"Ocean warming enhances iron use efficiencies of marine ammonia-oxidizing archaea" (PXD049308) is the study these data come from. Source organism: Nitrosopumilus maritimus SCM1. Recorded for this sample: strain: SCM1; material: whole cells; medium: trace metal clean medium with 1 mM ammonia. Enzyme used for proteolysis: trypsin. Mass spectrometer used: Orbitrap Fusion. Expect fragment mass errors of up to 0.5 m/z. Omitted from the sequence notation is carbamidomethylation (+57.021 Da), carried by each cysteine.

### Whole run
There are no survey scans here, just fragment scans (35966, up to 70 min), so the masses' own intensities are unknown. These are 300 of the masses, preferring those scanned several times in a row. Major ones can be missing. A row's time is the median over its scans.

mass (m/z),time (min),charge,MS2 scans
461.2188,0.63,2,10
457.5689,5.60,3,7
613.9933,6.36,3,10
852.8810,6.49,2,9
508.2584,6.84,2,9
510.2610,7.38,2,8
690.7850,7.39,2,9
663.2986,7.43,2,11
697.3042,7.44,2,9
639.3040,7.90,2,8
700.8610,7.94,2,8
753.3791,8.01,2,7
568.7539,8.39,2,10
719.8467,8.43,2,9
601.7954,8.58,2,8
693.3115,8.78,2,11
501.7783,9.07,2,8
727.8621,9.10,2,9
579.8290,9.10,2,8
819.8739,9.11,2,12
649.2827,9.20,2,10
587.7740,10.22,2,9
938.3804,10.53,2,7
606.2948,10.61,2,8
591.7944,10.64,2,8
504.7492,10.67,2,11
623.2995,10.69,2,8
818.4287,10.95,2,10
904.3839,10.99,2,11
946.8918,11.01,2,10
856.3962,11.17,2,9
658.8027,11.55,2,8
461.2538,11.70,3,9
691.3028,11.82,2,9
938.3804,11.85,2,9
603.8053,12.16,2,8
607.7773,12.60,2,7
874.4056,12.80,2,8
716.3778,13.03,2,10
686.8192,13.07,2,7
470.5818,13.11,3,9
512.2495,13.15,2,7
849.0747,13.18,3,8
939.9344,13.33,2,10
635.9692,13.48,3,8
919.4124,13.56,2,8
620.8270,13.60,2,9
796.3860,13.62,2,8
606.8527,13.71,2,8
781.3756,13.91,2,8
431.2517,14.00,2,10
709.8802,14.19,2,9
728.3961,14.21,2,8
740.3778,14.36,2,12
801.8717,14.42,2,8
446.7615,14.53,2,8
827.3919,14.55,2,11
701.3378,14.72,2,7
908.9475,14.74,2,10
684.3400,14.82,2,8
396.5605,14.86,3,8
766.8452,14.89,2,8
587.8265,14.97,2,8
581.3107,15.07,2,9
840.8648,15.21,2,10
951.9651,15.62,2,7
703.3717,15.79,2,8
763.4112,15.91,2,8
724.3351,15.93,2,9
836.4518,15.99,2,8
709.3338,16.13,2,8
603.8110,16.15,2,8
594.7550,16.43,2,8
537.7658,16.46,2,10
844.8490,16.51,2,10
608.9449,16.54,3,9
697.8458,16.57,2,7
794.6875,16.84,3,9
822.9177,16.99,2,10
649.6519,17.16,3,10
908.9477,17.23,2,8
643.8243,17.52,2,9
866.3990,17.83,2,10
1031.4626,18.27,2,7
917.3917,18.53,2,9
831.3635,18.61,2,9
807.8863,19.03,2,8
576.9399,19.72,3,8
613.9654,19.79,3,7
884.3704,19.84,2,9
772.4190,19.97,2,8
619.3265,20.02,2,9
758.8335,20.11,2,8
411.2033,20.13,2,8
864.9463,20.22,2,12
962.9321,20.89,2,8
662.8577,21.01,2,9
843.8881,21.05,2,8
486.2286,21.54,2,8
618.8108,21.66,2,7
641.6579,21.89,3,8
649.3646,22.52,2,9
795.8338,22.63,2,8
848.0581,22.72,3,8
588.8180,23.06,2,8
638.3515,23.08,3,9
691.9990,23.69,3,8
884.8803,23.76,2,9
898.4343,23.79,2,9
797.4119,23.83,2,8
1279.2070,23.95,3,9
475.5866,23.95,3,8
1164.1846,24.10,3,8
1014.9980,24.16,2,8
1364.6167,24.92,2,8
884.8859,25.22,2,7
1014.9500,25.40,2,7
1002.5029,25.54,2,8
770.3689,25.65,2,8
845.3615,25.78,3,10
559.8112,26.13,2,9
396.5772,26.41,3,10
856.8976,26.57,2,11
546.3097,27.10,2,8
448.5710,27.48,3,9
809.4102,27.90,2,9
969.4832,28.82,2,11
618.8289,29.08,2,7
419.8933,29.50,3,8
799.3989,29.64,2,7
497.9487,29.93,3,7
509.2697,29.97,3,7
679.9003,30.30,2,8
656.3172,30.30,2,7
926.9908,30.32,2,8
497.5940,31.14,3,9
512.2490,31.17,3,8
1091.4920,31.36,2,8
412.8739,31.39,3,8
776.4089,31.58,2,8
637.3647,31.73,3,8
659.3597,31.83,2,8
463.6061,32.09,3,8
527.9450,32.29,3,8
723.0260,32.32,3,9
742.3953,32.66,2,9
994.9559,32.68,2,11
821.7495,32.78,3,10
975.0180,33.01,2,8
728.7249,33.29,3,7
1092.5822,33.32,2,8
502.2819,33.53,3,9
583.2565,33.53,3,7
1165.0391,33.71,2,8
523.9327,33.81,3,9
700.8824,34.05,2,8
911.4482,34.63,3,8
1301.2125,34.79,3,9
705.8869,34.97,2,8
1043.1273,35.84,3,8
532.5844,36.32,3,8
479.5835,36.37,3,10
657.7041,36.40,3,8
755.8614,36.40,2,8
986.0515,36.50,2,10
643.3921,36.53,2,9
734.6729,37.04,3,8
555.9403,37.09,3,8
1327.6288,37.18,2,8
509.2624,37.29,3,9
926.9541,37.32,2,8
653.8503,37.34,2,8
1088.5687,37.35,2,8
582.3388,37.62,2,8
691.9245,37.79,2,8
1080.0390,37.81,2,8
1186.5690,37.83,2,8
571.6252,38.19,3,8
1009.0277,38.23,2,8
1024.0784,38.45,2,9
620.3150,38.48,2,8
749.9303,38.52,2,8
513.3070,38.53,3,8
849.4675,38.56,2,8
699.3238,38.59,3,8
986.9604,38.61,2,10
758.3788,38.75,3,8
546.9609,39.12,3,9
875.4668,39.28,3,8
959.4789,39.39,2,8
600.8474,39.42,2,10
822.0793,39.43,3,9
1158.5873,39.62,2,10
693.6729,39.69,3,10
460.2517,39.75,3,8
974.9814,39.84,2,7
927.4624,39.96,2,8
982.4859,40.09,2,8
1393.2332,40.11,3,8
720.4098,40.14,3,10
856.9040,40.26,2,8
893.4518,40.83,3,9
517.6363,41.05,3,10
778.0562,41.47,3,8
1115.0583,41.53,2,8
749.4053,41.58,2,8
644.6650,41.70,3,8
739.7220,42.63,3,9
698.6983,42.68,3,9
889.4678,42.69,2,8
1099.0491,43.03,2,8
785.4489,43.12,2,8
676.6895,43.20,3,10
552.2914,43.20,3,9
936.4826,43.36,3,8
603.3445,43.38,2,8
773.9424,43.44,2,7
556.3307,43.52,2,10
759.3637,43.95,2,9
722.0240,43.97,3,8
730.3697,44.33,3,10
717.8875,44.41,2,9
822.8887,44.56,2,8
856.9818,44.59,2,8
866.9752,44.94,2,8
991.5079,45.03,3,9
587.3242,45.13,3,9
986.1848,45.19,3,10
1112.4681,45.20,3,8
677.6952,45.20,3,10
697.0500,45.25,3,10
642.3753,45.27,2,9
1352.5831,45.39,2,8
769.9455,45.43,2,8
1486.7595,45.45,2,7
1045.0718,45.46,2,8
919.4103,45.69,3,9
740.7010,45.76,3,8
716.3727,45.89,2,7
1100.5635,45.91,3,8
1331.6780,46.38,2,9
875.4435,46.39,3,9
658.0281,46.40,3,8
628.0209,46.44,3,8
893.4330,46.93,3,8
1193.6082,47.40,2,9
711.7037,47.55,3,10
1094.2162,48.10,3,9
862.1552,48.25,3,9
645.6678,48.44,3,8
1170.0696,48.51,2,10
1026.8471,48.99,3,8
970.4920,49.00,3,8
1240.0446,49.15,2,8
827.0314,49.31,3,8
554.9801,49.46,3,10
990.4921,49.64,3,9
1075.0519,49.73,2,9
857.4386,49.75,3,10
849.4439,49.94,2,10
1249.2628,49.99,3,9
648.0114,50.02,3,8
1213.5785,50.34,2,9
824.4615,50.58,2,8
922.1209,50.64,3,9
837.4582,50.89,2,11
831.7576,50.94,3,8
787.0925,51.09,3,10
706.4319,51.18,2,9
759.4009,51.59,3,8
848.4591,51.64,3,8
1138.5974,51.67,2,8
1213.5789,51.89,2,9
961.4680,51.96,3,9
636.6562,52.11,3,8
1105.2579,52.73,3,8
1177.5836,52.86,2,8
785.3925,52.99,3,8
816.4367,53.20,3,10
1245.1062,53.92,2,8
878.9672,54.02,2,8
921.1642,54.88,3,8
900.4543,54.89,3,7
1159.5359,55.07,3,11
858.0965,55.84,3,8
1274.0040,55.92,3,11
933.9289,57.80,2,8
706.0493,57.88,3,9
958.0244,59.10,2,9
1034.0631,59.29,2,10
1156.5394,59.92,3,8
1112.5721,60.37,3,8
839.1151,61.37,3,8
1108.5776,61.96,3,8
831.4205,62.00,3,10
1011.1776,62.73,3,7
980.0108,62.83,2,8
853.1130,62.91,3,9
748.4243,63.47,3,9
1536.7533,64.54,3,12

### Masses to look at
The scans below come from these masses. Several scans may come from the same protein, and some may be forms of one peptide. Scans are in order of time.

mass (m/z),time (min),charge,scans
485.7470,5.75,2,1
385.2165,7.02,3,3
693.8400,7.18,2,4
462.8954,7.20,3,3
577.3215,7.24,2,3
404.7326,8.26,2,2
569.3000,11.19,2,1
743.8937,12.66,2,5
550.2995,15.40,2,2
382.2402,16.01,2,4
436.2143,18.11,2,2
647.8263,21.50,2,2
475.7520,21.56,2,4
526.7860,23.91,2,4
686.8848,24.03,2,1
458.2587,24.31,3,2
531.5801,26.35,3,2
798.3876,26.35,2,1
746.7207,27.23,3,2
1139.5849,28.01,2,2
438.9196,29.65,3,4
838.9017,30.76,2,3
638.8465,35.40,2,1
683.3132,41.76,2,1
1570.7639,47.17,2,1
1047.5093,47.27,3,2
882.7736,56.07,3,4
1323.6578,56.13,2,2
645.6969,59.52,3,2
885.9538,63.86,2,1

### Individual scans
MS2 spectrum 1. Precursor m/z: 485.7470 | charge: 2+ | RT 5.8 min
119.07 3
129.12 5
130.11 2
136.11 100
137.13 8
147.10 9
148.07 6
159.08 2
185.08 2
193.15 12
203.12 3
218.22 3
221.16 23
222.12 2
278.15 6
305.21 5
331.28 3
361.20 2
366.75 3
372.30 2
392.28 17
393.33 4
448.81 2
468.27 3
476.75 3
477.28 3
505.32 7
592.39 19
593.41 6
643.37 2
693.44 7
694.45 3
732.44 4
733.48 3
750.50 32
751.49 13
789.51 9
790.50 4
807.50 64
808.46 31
Candidates:
* YGGTSISSAK - 99%
From: Aspartokinase (Nmar_1754, A9A2X3)
Peak labels: 129.12 = y1-H2O; 147.10 = y1; 193.15 = a2; 203.12 = b2-H2O; 218.22 = y2; 221.16 = b2; 278.15 = b3; 305.21 = y3; 361.20 = b4-H2O; 392.28 = y4; 393.33 = y4 M+1; 476.75 = precursor-H2O++; 505.32 = y5; 592.39 = y6; 593.41 = y6 M+1; 693.44 = y7; 694.45 = y7 M+1; 732.44 = y8-H2O; 750.50 = y8; 751.49 = y8 M+1; 789.51 = y9-H2O; 807.50 = y9; 808.46 = y9 M+1

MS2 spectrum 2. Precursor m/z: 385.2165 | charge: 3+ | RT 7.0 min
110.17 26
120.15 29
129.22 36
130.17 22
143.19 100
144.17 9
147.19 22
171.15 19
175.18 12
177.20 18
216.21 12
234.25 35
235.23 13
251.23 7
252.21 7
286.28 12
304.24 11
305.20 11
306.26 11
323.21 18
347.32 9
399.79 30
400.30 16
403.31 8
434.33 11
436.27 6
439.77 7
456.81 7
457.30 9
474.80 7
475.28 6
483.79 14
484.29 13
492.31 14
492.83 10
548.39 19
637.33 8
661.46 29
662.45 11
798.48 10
Candidates:
* AVANHLNSLSK - 99%
From: Aspartokinase (Nmar_1754, A9A2X3)
Peak labels: 110.17 = H immonium; 129.22 = y1-H2O; 143.19 = a2; 147.19 = y1; 171.15 = b2; 216.21 = y2-H2O; 234.25 = y2; 347.32 = y3; 399.79 = y7++; 434.33 = y4; 456.81 = y8++; 475.28 = b5-H2O; 492.31 = y9++; 548.39 = y5; 661.46 = y6; 662.45 = y6 M+1; 798.48 = y7

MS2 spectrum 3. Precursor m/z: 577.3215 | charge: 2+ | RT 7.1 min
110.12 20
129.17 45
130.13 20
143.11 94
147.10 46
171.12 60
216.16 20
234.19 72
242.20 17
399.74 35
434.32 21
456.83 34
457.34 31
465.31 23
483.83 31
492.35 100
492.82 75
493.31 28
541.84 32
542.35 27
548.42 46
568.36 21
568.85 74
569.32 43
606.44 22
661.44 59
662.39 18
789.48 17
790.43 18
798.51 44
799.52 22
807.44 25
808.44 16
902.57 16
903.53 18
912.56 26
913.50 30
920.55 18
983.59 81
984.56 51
Same neutral mass as scan 2, in a different charge state and at about the same time. The peaks in common include scan 2's y2, y4, y5, y6, y7, y7++, y8++ and y9++.
Candidates:
* AVANHLNSLSK - 99%
From: Aspartokinase (Nmar_1754, A9A2X3)
Peak labels: 110.12 = H immonium; 129.17 = y1-H2O; 143.11 = a2; 147.10 = y1; 171.12 = b2; 216.16 = y2-H2O; 234.19 = y2; 242.20 = b3; 399.74 = y7++; 434.32 = y4; 456.83 = y8++; 465.31 = a5; 492.35 = y9++; 493.31 = b5; 541.84 = y10++; 548.42 = y5; 568.36 = precursor-H2O++; 606.44 = b6; 661.44 = y6; 662.39 = y6 M+1; 789.48 = b8-H2O; 790.43 = b8-NH3; 798.51 = y7; 799.52 = y7 M+1; 807.44 = b8; 808.44 = b8 M+1; 902.57 = b9-H2O; 903.53 = b9-NH3; 912.56 = y8; 920.55 = b9; 983.59 = y9; 984.56 = y9 M+1

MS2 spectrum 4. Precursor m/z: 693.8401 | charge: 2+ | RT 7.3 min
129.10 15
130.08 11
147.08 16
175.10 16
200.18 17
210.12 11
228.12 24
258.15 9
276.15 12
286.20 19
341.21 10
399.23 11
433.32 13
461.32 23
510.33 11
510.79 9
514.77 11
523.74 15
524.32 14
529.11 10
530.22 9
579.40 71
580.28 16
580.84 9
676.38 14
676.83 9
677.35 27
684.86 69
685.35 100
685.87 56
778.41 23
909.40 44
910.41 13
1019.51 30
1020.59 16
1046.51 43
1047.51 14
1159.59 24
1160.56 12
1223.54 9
Candidates:
* QVLHMTSENAEK - 99%
From: Vitamin B12-dependent ribonucleotide reductase (Nmar_1627, A9A645)
Peak labels: 129.10 = y1-H2O; 147.08 = y1; 200.18 = a2; 210.12 = b2-H2O; 228.12 = b2; 258.15 = y2-H2O; 276.15 = y2; 341.21 = b3; 399.23 = b7++; 461.32 = y4 or b4-NH3; 514.77 = y9-H2O++; 523.74 = y9++; 677.35 = y6; 684.86 = precursor-H2O++; 778.41 = y7; 909.40 = y8; 910.41 = y8 M+1; 1046.51 = y9; 1047.51 = y9 M+1; 1159.59 = y10; 1160.56 = y10 M+1; 1223.54 = b11-NH3

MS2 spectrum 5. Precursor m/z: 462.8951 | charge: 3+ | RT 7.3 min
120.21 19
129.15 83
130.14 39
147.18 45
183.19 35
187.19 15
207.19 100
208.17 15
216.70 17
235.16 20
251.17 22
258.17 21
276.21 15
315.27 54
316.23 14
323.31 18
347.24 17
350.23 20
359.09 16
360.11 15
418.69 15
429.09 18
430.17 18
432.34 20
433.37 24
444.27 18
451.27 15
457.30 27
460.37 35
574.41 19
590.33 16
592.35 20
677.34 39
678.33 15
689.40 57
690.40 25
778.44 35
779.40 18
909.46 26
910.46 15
Same neutral mass as scan 4, at another charge and at about the same time. Recurring here: scan 4's y1, y2, y6, y7 and y8.
Candidates:
* QVLHMTSENAEK - 99%
From: Vitamin B12-dependent ribonucleotide reductase (Nmar_1627, A9A645)
Peak labels: 129.15 = y1-H2O; 147.18 = y1; 258.17 = y2-H2O; 276.21 = y2; 323.31 = b3-H2O; 347.24 = y3; 444.27 = y4-NH3; 457.30 = precursor-H2O+++; 460.37 = b4-H2O; 590.33 = y5; 592.35 = b5-NH3; 677.34 = y6; 678.33 = y6 M+1; 778.44 = y7; 779.40 = y7 M+1; 909.46 = y8; 910.46 = y8 M+1

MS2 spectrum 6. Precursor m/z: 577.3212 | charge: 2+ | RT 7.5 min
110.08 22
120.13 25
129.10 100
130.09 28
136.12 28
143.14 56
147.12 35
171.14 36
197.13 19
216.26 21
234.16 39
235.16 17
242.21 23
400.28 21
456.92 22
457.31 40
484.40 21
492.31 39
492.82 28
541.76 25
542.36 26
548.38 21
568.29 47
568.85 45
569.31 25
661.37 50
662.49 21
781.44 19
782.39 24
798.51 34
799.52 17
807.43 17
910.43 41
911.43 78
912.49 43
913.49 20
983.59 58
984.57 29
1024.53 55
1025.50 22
Same neutral mass as scan 2, in a different charge state and at about the same time. Shared peaks include that scan's b2, y1, y2, y5, y6, y7, y8++ and y9++.
Candidates:
* AVANHLNSLSK - 99%
From: Aspartokinase (Nmar_1754, A9A2X3)
Peak labels: 110.08 = H immonium; 129.10 = y1-H2O; 143.14 = a2; 147.12 = y1; 171.14 = b2; 234.16 = y2; 242.21 = b3; 456.92 = y8++; 492.31 = y9++; 541.76 = y10++; 548.38 = y5; 568.29 = precursor-H2O++; 661.37 = y6; 662.49 = y6 M+1; 781.44 = y7-NH3; 798.51 = y7; 799.52 = y7 M+1; 807.43 = b8; 912.49 = y8; 913.49 = y8 M+1; 983.59 = y9; 984.57 = y9 M+1

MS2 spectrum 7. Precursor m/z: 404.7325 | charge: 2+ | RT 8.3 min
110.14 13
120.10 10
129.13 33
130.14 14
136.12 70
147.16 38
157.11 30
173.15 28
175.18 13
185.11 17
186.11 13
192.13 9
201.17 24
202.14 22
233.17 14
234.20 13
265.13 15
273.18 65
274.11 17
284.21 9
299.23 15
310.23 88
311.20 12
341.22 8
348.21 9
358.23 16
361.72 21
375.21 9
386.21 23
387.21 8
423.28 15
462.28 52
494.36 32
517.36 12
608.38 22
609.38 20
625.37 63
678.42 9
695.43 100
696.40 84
Candidates:
* ISNAIYK - 99%
From: Vitamin B12-dependent ribonucleotide reductase (Nmar_1627, A9A645)
Peak labels: 129.13 = y1-H2O; 136.12 = Y immonium; 147.16 = y1; 173.15 = a2; 201.17 = b2; 310.23 = y2; 348.21 = y6++; 358.23 = a4; 386.21 = b4; 387.21 = b4 M+1; 423.28 = y3; 494.36 = y4; 608.38 = y5; 678.42 = y6-NH3; 695.43 = y6

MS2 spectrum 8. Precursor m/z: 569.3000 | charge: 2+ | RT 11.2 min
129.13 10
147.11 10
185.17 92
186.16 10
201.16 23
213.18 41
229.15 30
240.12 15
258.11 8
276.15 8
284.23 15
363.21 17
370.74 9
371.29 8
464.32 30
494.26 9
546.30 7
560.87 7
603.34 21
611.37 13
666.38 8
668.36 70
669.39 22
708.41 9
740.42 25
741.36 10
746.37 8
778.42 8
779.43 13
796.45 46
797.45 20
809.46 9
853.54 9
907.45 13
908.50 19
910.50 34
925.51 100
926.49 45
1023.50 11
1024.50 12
Candidates:
* LVEQGFTSTR - 99%
From: Vitamin B12-dependent ribonucleotide reductase (Nmar_1627, A9A645)
Peak labels: 185.17 = a2; 213.18 = b2; 258.11 = y2-H2O; 276.15 = y2; 363.21 = y3; 464.32 = y4; 611.37 = y5; 668.36 = y6; 669.39 = y6 M+1; 778.42 = y7-H2O; 779.43 = y7-NH3; 796.45 = y7; 797.45 = y7 M+1; 907.45 = y8-H2O; 908.50 = y8-NH3; 925.51 = y8; 926.49 = y8 M+1; 1024.50 = y9

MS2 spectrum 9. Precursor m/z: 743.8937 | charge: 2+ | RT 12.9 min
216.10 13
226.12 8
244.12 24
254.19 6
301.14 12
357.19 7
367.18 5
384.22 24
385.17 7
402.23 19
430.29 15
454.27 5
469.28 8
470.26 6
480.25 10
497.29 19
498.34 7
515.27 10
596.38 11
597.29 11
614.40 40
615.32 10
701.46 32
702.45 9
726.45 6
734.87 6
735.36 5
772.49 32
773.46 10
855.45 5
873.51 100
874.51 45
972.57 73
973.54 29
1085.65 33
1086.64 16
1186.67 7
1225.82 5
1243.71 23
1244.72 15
Candidates:
* NEGTLVTASPSPSVK - 99%
From: Aspartokinase (Nmar_1754, A9A2X3)
Peak labels: 216.10 = a2; 226.12 = b2-H2O; 244.12 = b2; 301.14 = b3; 384.22 = b4-H2O; 402.23 = b4; 430.29 = y4; 497.29 = b5-H2O; 515.27 = b5; 596.38 = b6-H2O or y6-H2O; 597.29 = b6-NH3; 614.40 = y6 or b6; 701.46 = y7; 702.45 = y7 M+1; 734.87 = precursor-H2O++; 772.49 = y8; 773.46 = y8 M+1; 873.51 = y9; 874.51 = y9 M+1; 972.57 = y10; 973.54 = y10 M+1; 1085.65 = y11; 1086.64 = y11 M+1; 1186.67 = y12; 1225.82 = y13-H2O; 1243.71 = y13; 1244.72 = y13 M+1

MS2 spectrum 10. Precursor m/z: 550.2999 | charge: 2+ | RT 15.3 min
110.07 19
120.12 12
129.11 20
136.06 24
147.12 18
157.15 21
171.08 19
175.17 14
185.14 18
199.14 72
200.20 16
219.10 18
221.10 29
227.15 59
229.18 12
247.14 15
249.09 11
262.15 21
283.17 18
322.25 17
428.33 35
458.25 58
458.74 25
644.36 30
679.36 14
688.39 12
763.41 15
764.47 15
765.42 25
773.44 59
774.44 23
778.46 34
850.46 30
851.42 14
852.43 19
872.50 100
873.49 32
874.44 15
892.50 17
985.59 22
Candidates:
* ALHNAFALDK - 90%
From: Aspartokinase (Nmar_1754, A9A2X3)
Peak labels: 110.07 = H immonium; 120.12 = F immonium; 129.11 = y1-H2O; 147.12 = y1; 157.15 = a2; 185.14 = b2; 262.15 = y2; 322.25 = b3; 458.25 = y8++; 778.46 = y7

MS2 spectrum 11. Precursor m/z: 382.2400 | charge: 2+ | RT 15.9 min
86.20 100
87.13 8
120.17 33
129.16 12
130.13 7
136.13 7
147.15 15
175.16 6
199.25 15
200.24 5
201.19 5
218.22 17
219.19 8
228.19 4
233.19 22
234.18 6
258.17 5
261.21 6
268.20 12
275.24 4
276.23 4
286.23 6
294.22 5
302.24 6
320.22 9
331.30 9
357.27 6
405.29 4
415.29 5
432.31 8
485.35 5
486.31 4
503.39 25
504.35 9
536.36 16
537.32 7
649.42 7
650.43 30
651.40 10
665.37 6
Candidates:
* IFATLAK - 99%
From: Aspartokinase (Nmar_1754, A9A2X3)
Peak labels: 120.17 = F immonium; 129.16 = y1-H2O; 147.15 = y1; 201.19 = y2-NH3; 218.22 = y2; 233.19 = a2; 261.21 = b2; 331.30 = y3; 405.29 = a4; 432.31 = y4; 485.35 = y5-H2O; 503.39 = y5; 504.35 = y5 M+1; 650.43 = y6; 651.40 = y6 M+1

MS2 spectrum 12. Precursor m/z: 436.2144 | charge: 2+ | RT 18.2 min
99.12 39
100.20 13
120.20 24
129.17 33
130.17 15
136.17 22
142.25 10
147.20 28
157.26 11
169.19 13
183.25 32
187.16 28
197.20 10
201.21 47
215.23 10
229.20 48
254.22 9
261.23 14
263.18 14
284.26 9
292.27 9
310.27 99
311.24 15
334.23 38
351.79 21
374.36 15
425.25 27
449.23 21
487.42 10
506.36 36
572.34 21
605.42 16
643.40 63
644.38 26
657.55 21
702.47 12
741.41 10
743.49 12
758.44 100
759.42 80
Candidates:
* LDAFDYK - 99%
From: Vitamin B12-dependent ribonucleotide reductase (Nmar_1627, A9A645)
Peak labels: 120.20 = F immonium; 129.17 = y1-H2O; 136.17 = Y immonium; 147.20 = y1; 201.21 = a2; 229.20 = b2; 292.27 = y2-H2O; 310.27 = y2; 425.25 = y3; 572.34 = y4; 643.40 = y5; 644.38 = y5 M+1; 741.41 = y6-NH3; 758.44 = y6

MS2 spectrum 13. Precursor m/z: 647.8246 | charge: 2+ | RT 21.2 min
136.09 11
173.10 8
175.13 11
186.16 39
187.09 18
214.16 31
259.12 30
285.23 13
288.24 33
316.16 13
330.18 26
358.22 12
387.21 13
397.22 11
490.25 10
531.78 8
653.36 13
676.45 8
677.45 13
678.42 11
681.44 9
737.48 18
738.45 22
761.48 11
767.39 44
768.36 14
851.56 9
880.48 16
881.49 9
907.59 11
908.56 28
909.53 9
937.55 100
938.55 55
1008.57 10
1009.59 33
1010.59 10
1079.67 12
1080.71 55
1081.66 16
Candidates:
* SGGGVGINYSDLR - 99%
From: Vitamin B12-dependent ribonucleotide reductase (Nmar_1627, A9A645)
Peak labels: 136.09 = Y immonium; 175.13 = y1; 259.12 = b4; 288.24 = y2; 330.18 = a5; 358.22 = b5; 387.21 = a6; 397.22 = b6-H2O; 490.25 = y4; 653.36 = y5; 767.39 = y6; 768.36 = y6 M+1; 880.48 = y7; 881.49 = y7 M+1; 937.55 = y8; 938.55 = y8 M+1

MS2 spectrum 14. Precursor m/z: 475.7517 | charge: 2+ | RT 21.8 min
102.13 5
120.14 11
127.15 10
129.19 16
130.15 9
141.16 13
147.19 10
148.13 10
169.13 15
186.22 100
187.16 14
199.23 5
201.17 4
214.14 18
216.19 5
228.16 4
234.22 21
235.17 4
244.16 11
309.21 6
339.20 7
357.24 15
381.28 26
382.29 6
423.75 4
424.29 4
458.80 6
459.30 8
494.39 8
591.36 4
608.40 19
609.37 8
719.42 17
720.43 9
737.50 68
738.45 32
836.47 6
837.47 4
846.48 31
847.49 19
Candidates:
* NVENLFSK - 99%
From: Aspartokinase (Nmar_1754, A9A2X3)
Peak labels: 120.14 = F immonium; 129.19 = y1-H2O; 147.19 = y1; 186.22 = a2; 214.14 = b2; 216.19 = y2-H2O; 234.22 = y2; 381.28 = y3; 382.29 = y3 M+1; 494.39 = y4; 591.36 = y5-NH3; 608.40 = y5; 609.37 = y5 M+1; 719.42 = y6-H2O; 737.50 = y6; 738.45 = y6 M+1; 836.47 = y7

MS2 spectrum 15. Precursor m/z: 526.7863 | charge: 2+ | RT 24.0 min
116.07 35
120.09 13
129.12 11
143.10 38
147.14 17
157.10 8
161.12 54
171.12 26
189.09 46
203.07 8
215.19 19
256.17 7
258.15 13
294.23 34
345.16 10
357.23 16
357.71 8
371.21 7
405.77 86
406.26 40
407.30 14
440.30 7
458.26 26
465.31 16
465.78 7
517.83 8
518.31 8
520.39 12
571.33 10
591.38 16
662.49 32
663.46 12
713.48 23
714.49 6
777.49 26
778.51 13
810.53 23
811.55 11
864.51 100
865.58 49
Candidates:
* STSDAALIFK - 99%
From: Vitamin B12-dependent ribonucleotide reductase (Nmar_1627, A9A645)
Peak labels: 120.09 = F immonium; 129.12 = y1-H2O; 147.14 = y1; 161.12 = a2; 171.12 = b2-H2O; 189.09 = b2; 258.15 = b3-H2O; 294.23 = y2; 407.30 = y3; 517.83 = precursor-H2O++; 520.39 = y4; 591.38 = y5; 662.49 = y6; 663.46 = y6 M+1; 777.49 = y7; 778.51 = y7 M+1; 864.51 = y8; 865.58 = y8 M+1

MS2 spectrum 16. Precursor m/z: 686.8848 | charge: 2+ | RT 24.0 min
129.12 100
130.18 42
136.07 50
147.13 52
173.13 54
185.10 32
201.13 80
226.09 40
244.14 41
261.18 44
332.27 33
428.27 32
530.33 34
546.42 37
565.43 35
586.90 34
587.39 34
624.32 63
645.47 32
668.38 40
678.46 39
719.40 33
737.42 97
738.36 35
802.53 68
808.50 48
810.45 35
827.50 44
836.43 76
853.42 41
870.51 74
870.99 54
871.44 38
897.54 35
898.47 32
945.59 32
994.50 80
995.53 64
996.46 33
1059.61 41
Candidates:
* SLINHYVTLANK - 99%
From: Vitamin B12-dependent ribonucleotide reductase (Nmar_1627, A9A645)
Peak labels: 129.12 = y1-H2O; 136.07 = Y immonium; 147.13 = y1; 173.13 = a2; 201.13 = b2; 261.18 = y2; 332.27 = y3; 428.27 = b4; 530.33 = y9++; 546.42 = y5; 565.43 = b5; 586.90 = y10++; 645.47 = y6; 808.50 = y7; 827.50 = b7; 945.59 = y8; 1059.61 = y9

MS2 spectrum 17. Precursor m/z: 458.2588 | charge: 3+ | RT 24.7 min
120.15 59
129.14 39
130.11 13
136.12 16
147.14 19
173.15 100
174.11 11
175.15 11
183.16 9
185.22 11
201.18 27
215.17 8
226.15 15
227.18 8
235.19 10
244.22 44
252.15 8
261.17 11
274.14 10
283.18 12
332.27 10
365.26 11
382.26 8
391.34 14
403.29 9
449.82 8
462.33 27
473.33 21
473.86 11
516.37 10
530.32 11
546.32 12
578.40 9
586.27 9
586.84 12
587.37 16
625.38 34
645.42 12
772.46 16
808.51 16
The same neutral mass as scan 16, in a different charge state. The peaks in common include that scan's y1, y2, y3, y5, y6, y7, y9++ and y10++.
Candidates:
* SLINHYVTLANK - 99%
From: Vitamin B12-dependent ribonucleotide reductase (Nmar_1627, A9A645)
Peak labels: 129.14 = y1-H2O; 136.12 = Y immonium; 147.14 = y1; 173.15 = a2; 183.16 = b2-H2O; 201.18 = b2; 261.17 = y2; 283.18 = b5++; 332.27 = y3; 473.33 = y8++; 530.32 = y9++; 546.32 = y5; 586.84 = y10++; 645.42 = y6; 808.51 = y7

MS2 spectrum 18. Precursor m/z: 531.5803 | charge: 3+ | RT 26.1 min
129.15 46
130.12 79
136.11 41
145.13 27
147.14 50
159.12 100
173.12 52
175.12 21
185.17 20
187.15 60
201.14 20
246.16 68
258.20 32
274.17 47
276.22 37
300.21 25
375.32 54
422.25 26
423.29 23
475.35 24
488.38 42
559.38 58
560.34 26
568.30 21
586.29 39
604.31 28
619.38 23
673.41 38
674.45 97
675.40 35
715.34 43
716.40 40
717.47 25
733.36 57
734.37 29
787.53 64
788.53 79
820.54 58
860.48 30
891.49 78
Candidates:
* ESHSYEWDALVEK - 99%
From: Vitamin B12-dependent ribonucleotide reductase (Nmar_1627, A9A645)
Peak labels: 129.15 = y1-H2O; 136.11 = Y immonium; 147.14 = y1; 159.12 = W immonium; 276.22 = y2; 375.32 = y3; 488.38 = y4; 559.38 = y5; 560.34 = y5 M+1; 586.29 = b5-H2O; 604.31 = b5; 674.45 = y6; 675.40 = y6 M+1; 733.36 = b6; 734.37 = b6 M+1; 860.48 = y7

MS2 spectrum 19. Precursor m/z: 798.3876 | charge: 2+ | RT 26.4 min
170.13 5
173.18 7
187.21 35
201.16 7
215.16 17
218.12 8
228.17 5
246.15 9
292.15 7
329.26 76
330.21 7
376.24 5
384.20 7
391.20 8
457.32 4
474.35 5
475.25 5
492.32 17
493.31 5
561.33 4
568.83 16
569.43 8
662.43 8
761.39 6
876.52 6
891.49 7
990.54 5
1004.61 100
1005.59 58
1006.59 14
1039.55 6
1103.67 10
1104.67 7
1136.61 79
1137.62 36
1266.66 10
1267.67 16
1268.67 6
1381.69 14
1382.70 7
Candidates:
* TINMPYDVTAEDVK - 99%
From: Vitamin B12-dependent ribonucleotide reductase (Nmar_1627, A9A645)
Peak labels: 187.21 = a2; 215.16 = b2; 228.17 = y2-H2O; 246.15 = y2; 329.26 = b3; 561.33 = y5; 568.83 = y10++; 662.43 = y6; 761.39 = y7; 876.52 = y8; 1039.55 = y9; 1136.61 = y10; 1137.62 = y10 M+1; 1267.67 = y11; 1268.67 = y11 M+1; 1381.69 = y12; 1382.70 = y12 M+1

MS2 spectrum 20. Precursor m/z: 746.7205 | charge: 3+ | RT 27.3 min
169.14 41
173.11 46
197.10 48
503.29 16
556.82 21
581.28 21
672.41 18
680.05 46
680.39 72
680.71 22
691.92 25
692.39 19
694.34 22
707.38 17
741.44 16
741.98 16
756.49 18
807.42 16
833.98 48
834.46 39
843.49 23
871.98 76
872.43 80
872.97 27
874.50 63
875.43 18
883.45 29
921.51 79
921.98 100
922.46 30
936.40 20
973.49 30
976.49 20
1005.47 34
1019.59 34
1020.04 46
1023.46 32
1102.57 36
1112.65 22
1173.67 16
Candidates:
* TVPVVGGFVGADQHGHVTTFGR - 90%
From: Aspartokinase (Nmar_1754, A9A2X3)
Peak labels: 173.11 = a2; 581.28 = y5; 680.39 = y6; 691.92 = y13++; 741.44 = y14++; 843.49 = y16++; 871.98 = y17++; 874.50 = y8; 875.43 = y8 M+1; 921.51 = y18++; 1019.59 = y20++

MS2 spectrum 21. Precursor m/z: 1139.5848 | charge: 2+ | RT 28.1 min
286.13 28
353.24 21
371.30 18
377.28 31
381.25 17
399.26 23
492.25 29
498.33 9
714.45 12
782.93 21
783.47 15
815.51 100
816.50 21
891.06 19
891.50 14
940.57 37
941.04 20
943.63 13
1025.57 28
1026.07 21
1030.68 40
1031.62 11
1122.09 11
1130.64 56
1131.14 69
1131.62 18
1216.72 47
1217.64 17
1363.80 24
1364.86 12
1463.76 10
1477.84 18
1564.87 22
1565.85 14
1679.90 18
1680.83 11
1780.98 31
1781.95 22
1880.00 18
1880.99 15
Candidates:
* EVGIVTDSNFGESKPLIDTTR - 99%
From: Aspartokinase (Nmar_1754, A9A2X3)
Peak labels: 286.13 = b3; 371.30 = a4; 377.28 = y3; 381.25 = b4-H2O; 399.26 = b4; 492.25 = y4; 498.33 = b5; 714.45 = b7; 782.93 = y14++; 783.47 = b8-H2O; 815.51 = y7; 816.50 = y7 M+1; 891.06 = y16++; 940.57 = y17++; 943.63 = y8; 1025.57 = y19++; 1030.68 = y9; 1031.62 = y9 M+1; 1130.64 = precursor-H2O++; 1216.72 = y11; 1217.64 = y11 M+1; 1363.80 = y12; 1364.86 = y12 M+1; 1463.76 = b14; 1477.84 = y13; 1564.87 = y14; 1565.85 = y14 M+1; 1679.90 = y15; 1680.83 = y15 M+1; 1780.98 = y16; 1781.95 = y16 M+1; 1880.00 = y17; 1880.99 = y17 M+1

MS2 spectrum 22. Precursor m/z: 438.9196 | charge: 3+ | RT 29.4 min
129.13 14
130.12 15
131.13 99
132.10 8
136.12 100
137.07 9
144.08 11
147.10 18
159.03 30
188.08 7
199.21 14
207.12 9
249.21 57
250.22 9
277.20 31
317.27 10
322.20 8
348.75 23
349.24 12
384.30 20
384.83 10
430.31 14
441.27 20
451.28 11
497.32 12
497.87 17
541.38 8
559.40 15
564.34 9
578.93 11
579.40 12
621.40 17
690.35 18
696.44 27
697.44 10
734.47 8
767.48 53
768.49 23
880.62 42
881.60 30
Candidates:
* SAYLLAHEIGLK - 99%
From: Vitamin B12-dependent ribonucleotide reductase (Nmar_1627, A9A645)
Peak labels: 129.13 = y1-H2O; 130.12 = y1-NH3; 131.13 = a2; 136.12 = Y immonium; 147.10 = y1; 159.03 = b2; 317.27 = y3; 322.20 = b3; 348.75 = y6++; 384.30 = y7++; 430.31 = y4; 497.32 = y9++; 541.38 = y5-H2O; 559.40 = y5; 578.93 = y10++; 696.44 = y6; 697.44 = y6 M+1; 767.48 = y7; 768.49 = y7 M+1; 880.62 = y8; 881.60 = y8 M+1

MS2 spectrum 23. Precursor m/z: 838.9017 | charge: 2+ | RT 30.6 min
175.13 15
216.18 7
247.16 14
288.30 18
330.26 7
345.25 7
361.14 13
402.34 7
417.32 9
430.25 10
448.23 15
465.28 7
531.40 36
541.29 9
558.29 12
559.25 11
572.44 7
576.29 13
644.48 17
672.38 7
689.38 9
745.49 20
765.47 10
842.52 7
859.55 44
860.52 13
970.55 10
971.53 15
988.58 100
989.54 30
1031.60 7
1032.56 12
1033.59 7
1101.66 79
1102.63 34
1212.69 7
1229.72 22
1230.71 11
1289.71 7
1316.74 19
Candidates:
* MDNSQIENTINEIR - 99%
From: Vitamin B12-dependent ribonucleotide reductase (Nmar_1627, A9A645)
Peak labels: 175.13 = y1; 247.16 = b2; 288.30 = y2; 361.14 = b3; 417.32 = y3; 430.25 = b4-H2O; 448.23 = b4; 531.40 = y4; 558.29 = b5-H2O; 576.29 = b5; 644.48 = y5; 672.38 = b6-NH3; 689.38 = b6; 745.49 = y6; 842.52 = y7-NH3; 859.55 = y7; 860.52 = y7 M+1; 970.55 = y8-H2O; 971.53 = y8-NH3; 988.58 = y8; 989.54 = y8 M+1; 1101.66 = y9; 1102.63 = y9 M+1; 1212.69 = y10-NH3; 1229.72 = y10; 1230.71 = y10 M+1; 1316.74 = y11

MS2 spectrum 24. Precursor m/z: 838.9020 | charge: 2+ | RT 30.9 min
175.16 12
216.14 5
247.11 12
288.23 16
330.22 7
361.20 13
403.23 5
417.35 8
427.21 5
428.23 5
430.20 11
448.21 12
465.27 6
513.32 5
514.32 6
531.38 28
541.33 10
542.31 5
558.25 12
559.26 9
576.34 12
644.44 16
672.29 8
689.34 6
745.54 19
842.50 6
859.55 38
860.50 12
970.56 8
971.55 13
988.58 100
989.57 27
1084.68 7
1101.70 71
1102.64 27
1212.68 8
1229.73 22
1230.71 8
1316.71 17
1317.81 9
The same precursor as scan 23 and at about the same time. Shared peaks include that scan's y4, y5, y6, y7, y8, y9, y10 and y11.
Candidates:
* MDNSQIENTINEIR - 99%
From: Vitamin B12-dependent ribonucleotide reductase (Nmar_1627, A9A645)
Peak labels: 175.16 = y1; 247.11 = b2; 288.23 = y2; 361.20 = b3; 417.35 = y3; 430.20 = b4-H2O; 448.21 = b4; 513.32 = y4-H2O; 514.32 = y4-NH3; 531.38 = y4; 558.25 = b5-H2O; 576.34 = b5; 644.44 = y5; 672.29 = b6-NH3; 689.34 = b6; 745.54 = y6; 842.50 = y7-NH3; 859.55 = y7; 860.50 = y7 M+1; 970.56 = y8-H2O; 971.55 = y8-NH3; 988.58 = y8; 989.57 = y8 M+1; 1084.68 = y9-NH3; 1101.70 = y9; 1102.64 = y9 M+1; 1212.68 = y10-NH3; 1229.73 = y10; 1230.71 = y10 M+1; 1316.71 = y11; 1317.81 = y11 M+1

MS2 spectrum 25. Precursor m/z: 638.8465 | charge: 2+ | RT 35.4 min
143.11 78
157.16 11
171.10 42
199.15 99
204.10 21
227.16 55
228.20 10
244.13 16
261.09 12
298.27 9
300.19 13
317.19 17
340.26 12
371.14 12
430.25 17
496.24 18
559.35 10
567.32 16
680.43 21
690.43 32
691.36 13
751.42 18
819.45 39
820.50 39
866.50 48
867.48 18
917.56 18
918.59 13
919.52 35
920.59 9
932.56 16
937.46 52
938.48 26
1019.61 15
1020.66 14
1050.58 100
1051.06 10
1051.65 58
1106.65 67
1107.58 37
Candidates:
* AVSSLEMELLGK - 99%
From: Aspartokinase (Nmar_1754, A9A2X3)
Peak labels: 143.11 = a2; 171.10 = b2; 204.10 = y2; 300.19 = y3-NH3; 317.19 = y3; 430.25 = y4 or a5; 559.35 = y5; 690.43 = y6; 691.36 = y6 M+1; 819.45 = y7; 932.56 = y8; 1019.61 = y9; 1106.65 = y10; 1107.58 = y10 M+1

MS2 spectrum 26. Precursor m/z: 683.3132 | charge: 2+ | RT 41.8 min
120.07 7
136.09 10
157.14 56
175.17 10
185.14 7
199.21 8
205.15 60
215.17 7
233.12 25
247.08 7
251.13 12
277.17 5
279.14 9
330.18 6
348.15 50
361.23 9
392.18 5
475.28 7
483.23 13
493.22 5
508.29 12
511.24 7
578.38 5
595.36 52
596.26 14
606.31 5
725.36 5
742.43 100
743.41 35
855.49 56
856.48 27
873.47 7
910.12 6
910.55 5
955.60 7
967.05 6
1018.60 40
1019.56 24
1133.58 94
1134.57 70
Candidates:
* TMDYLFSFGER - 99%
From: Aspartokinase (Nmar_1754, A9A2X3)
Peak labels: 120.07 = F immonium; 136.09 = Y immonium; 157.14 = y1-H2O; 175.17 = y1; 205.15 = a2; 215.17 = b2-H2O; 233.12 = b2; 330.18 = b3-H2O; 348.15 = b3; 361.23 = y3; 483.23 = a4; 493.22 = b4-H2O; 508.29 = y4; 511.24 = b4; 578.38 = y5-NH3; 595.36 = y5; 596.26 = y5 M+1; 606.31 = b5-H2O; 725.36 = y6-NH3; 742.43 = y6; 743.41 = y6 M+1; 855.49 = y7; 856.48 = y7 M+1; 1018.60 = y8; 1019.56 = y8 M+1; 1133.58 = y9; 1134.57 = y9 M+1

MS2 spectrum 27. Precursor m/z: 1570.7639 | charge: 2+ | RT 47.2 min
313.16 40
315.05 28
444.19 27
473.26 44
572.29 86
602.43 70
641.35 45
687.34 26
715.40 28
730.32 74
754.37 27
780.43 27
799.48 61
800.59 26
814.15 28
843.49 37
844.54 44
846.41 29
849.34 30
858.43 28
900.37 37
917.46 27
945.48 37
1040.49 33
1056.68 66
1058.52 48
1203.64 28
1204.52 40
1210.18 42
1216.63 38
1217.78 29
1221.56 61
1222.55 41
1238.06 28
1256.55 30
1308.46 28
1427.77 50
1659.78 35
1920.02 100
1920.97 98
Candidates:
* ATNPCGEQSLYPYESCNLGSINLVNLVK - 90%
From: Vitamin B12-dependent ribonucleotide reductase (Nmar_1627, A9A645)
Peak labels: 473.26 = y4; 572.29 = y5; 730.32 = b7; 799.48 = y7; 800.59 = y7 M+1; 858.43 = b8; 917.46 = a9; 945.48 = b9; 1040.49 = b10-H2O; 1056.68 = y10; 1058.52 = b10; 1203.64 = b11-H2O; 1204.52 = b11-NH3; 1221.56 = b11; 1222.55 = b11 M+1; 1427.77 = y25++; 1659.78 = y15; 1920.02 = y17; 1920.97 = y17 M+1

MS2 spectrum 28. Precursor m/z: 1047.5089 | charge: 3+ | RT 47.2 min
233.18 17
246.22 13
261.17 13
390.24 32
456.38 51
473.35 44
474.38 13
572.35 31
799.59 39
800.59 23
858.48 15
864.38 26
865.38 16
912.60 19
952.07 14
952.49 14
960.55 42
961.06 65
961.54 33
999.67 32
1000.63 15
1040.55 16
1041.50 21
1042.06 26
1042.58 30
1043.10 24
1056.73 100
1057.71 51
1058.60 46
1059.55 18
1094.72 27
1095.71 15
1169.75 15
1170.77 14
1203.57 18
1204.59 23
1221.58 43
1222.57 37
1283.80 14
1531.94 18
Same neutral mass as scan 27, in a different charge state and at about the same time. Recurring here: that scan's b8, b11, y4, y5, y7 and y10.
Candidates:
* ATNPCGEQSLYPYESCNLGSINLVNLVK - 90%
From: Vitamin B12-dependent ribonucleotide reductase (Nmar_1627, A9A645)
Peak labels: 246.22 = y2; 456.38 = y4-NH3; 473.35 = y4; 474.38 = y4 M+1; 572.35 = y5; 799.59 = y7; 800.59 = y7 M+1; 858.48 = b8; 912.60 = y8; 960.55 = y17++; 999.67 = y9; 1000.63 = y9 M+1; 1040.55 = b10-H2O; 1041.50 = b10-NH3; 1042.06 = y18++; 1056.73 = y10; 1057.71 = y10 M+1; 1169.75 = y11; 1203.57 = b11-H2O; 1204.59 = b11-NH3; 1221.58 = b11; 1222.57 = b11 M+1; 1283.80 = y12

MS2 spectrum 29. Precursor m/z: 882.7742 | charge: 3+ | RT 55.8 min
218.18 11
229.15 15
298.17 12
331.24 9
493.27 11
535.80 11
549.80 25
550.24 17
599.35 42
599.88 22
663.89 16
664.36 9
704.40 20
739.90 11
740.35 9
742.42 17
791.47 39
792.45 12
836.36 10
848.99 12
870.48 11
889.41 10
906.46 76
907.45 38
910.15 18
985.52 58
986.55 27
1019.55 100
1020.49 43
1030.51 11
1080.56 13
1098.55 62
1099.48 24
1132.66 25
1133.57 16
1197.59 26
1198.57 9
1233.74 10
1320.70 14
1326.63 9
Candidates:
* SPTVEDIQDIVESTLIDSGNSDIAK - 98%
From: Vitamin B12-dependent ribonucleotide reductase (Nmar_1627, A9A645)
Peak labels: 218.18 = y2; 331.24 = y3; 493.27 = b9++; 549.80 = b10++; 599.35 = b11++; 663.89 = b12++; 704.40 = y7; 742.42 = b7; 791.47 = y8; 792.45 = y8 M+1; 870.48 = b8; 889.41 = y9-NH3 or y17++; 906.46 = y9; 907.45 = y9 M+1; 985.52 = b9; 986.55 = b9 M+1; 1019.55 = y10; 1020.49 = y10 M+1; 1080.56 = b10-H2O; 1098.55 = b10; 1099.48 = b10 M+1; 1132.66 = y11; 1133.57 = y11 M+1; 1197.59 = b11; 1198.57 = b11 M+1; 1233.74 = y12; 1320.70 = y13; 1326.63 = b12

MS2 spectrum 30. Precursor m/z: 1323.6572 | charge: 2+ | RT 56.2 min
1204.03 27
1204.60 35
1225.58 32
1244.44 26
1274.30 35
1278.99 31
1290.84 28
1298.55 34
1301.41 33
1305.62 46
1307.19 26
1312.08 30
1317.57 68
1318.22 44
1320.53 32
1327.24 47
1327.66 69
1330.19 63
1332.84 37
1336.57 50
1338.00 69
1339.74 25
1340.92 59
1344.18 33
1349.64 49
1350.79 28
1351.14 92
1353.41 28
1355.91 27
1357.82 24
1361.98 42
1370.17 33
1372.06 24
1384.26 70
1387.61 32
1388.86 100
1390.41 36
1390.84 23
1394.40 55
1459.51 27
Candidates:
* SPTVEDIQDIVESTLIDSGNSDIAK - 55%
* PSTVEDIQDIVESTLIDSGNSDIAK - 5%
* anything else - 40%
From: Vitamin B12-dependent ribonucleotide reductase (Nmar_1627, A9A645), if the peptide is right
Peak labels, taking the likeliest candidate: 1320.53 = y13

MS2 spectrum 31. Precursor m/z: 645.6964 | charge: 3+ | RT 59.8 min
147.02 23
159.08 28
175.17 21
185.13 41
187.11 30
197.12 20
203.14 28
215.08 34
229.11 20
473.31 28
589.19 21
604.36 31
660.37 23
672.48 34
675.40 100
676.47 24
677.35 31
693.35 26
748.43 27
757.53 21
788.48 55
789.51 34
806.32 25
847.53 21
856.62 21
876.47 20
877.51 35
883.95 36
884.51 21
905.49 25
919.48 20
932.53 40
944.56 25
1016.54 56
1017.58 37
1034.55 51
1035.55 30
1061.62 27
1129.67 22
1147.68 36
Candidates:
* EINAHQLIDLIALSAWK - 99%
From: Vitamin B12-dependent ribonucleotide reductase (Nmar_1627, A9A645)
Peak labels: 147.02 = y1; 159.08 = W immonium; 215.08 = a2; 473.31 = y4-H2O; 604.36 = y5; 675.40 = y6; 676.47 = y6 M+1; 693.35 = b6; 757.53 = b14-H2O++; 788.48 = y7; 789.51 = y7 M+1; 806.32 = b7; 884.51 = y8-NH3; 919.48 = b8; 1016.54 = y9; 1017.58 = y9 M+1; 1034.55 = b9; 1035.55 = b9 M+1; 1129.67 = y10; 1147.68 = b10

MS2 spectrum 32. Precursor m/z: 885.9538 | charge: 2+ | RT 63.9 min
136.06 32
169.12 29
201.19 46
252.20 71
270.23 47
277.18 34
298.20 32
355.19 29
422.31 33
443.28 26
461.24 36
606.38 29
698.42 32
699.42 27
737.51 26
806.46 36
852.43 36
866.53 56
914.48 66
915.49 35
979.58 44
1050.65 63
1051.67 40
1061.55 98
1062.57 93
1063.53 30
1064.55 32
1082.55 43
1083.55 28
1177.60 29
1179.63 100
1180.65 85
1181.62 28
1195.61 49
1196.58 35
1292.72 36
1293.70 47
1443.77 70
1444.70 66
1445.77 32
Candidates:
* EVSYIEAIEMALFGAK - 99%
From: Aspartokinase (Nmar_1754, A9A2X3)
Peak labels: 136.06 = Y immonium; 201.19 = a2; 298.20 = b3-H2O; 422.31 = y4; 461.24 = b4-H2O; 606.38 = y6; 737.51 = y7; 866.53 = y8; 979.58 = y9; 1050.65 = y10; 1051.67 = y10 M+1; 1179.63 = y11; 1180.65 = y11 M+1; 1292.72 = y12

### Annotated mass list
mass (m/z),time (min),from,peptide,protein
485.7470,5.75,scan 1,YGGTSISSAK,Aspartokinase (A9A2X3)
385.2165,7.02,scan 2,AVANHLNSLSK,Aspartokinase (A9A2X3)
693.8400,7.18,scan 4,QVLHMTSENAEK,Vitamin B12-dependent ribonucleotide reductase (A9A645)
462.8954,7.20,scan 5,QVLHMTSENAEK,Vitamin B12-dependent ribonucleotide reductase (A9A645)
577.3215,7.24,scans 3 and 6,AVANHLNSLSK,Aspartokinase (A9A2X3)
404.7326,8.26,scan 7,ISNAIYK,Vitamin B12-dependent ribonucleotide reductase (A9A645)
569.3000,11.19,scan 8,LVEQGFTSTR,Vitamin B12-dependent ribonucleotide reductase (A9A645)
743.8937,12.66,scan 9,NEGTLVTASPSPSVK,Aspartokinase (A9A2X3)
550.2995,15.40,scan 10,ALHNAFALDK,Aspartokinase (A9A2X3)
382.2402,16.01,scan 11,IFATLAK,Aspartokinase (A9A2X3)
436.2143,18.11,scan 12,LDAFDYK,Vitamin B12-dependent ribonucleotide reductase (A9A645)
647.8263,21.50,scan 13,SGGGVGINYSDLR,Vitamin B12-dependent ribonucleotide reductase (A9A645)
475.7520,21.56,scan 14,NVENLFSK,Aspartokinase (A9A2X3)
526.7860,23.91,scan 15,STSDAALIFK,Vitamin B12-dependent ribonucleotide reductase (A9A645)
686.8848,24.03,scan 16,SLINHYVTLANK,Vitamin B12-dependent ribonucleotide reductase (A9A645)
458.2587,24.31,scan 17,SLINHYVTLANK,Vitamin B12-dependent ribonucleotide reductase (A9A645)
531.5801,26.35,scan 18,ESHSYEWDALVEK,Vitamin B12-dependent ribonucleotide reductase (A9A645)
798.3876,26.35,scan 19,TINMPYDVTAEDVK,Vitamin B12-dependent ribonucleotide reductase (A9A645)
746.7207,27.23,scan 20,TVPVVGGFVGADQHGHVTTFGR,Aspartokinase (A9A2X3)
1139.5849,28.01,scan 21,EVGIVTDSNFGESKPLIDTTR,Aspartokinase (A9A2X3)
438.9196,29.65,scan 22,SAYLLAHEIGLK,Vitamin B12-dependent ribonucleotide reductase (A9A645)
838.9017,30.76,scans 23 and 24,MDNSQIENTINEIR,Vitamin B12-dependent ribonucleotide reductase (A9A645)
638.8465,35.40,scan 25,AVSSLEMELLGK,Aspartokinase (A9A2X3)
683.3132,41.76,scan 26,TMDYLFSFGER,Aspartokinase (A9A2X3)
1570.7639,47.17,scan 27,ATNPCGEQSLYPYESCNLGSINLVNLVK,Vitamin B12-dependent ribonucleotide reductase (A9A645)
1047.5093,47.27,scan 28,ATNPCGEQSLYPYESCNLGSINLVNLVK,Vitamin B12-dependent ribonucleotide reductase (A9A645)
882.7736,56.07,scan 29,SPTVEDIQDIVESTLIDSGNSDIAK,Vitamin B12-dependent ribonucleotide reductase (A9A645)
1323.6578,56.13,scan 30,SPTVEDIQDIVESTLIDSGNSDIAK (uncertain),"Vitamin B12-dependent ribonucleotide reductase (A9A645), if the peptide is right"
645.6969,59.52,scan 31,EINAHQLIDLIALSAWK,Vitamin B12-dependent ribonucleotide reductase (A9A645)
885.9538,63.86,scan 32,EVSYIEAIEMALFGAK,Aspartokinase (A9A2X3)

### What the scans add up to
- Scans 1, 2, 3, 6, 9, 10, 11, 14, 20, 21, 25, 26 and 32: 11 peptides of Aspartokinase (Nmar_1754, A9A2X3). These scans cover residues 7-16, 20-30, 119-129, 153-173, 179-186, 188-209, 253-268, 295-309, 341-347, 376-387 and 456-465 of its 467 residues.
- Scans 4, 5, 7, 8, 12, 13, 15, 16, 17, 18, 19, 22, 23, 24, 27, 28, 29 and 31: 14 peptides of Vitamin B12-dependent ribonucleotide reductase (Nmar_1627, A9A645). These scans cover residues 1-14, 28-34, 58-92, 192-198, 213-224, 297-319, 421-437, 465-492, 617-629, 751-776 and 789-800 of its 884 residues. Scan 30 may belong here too.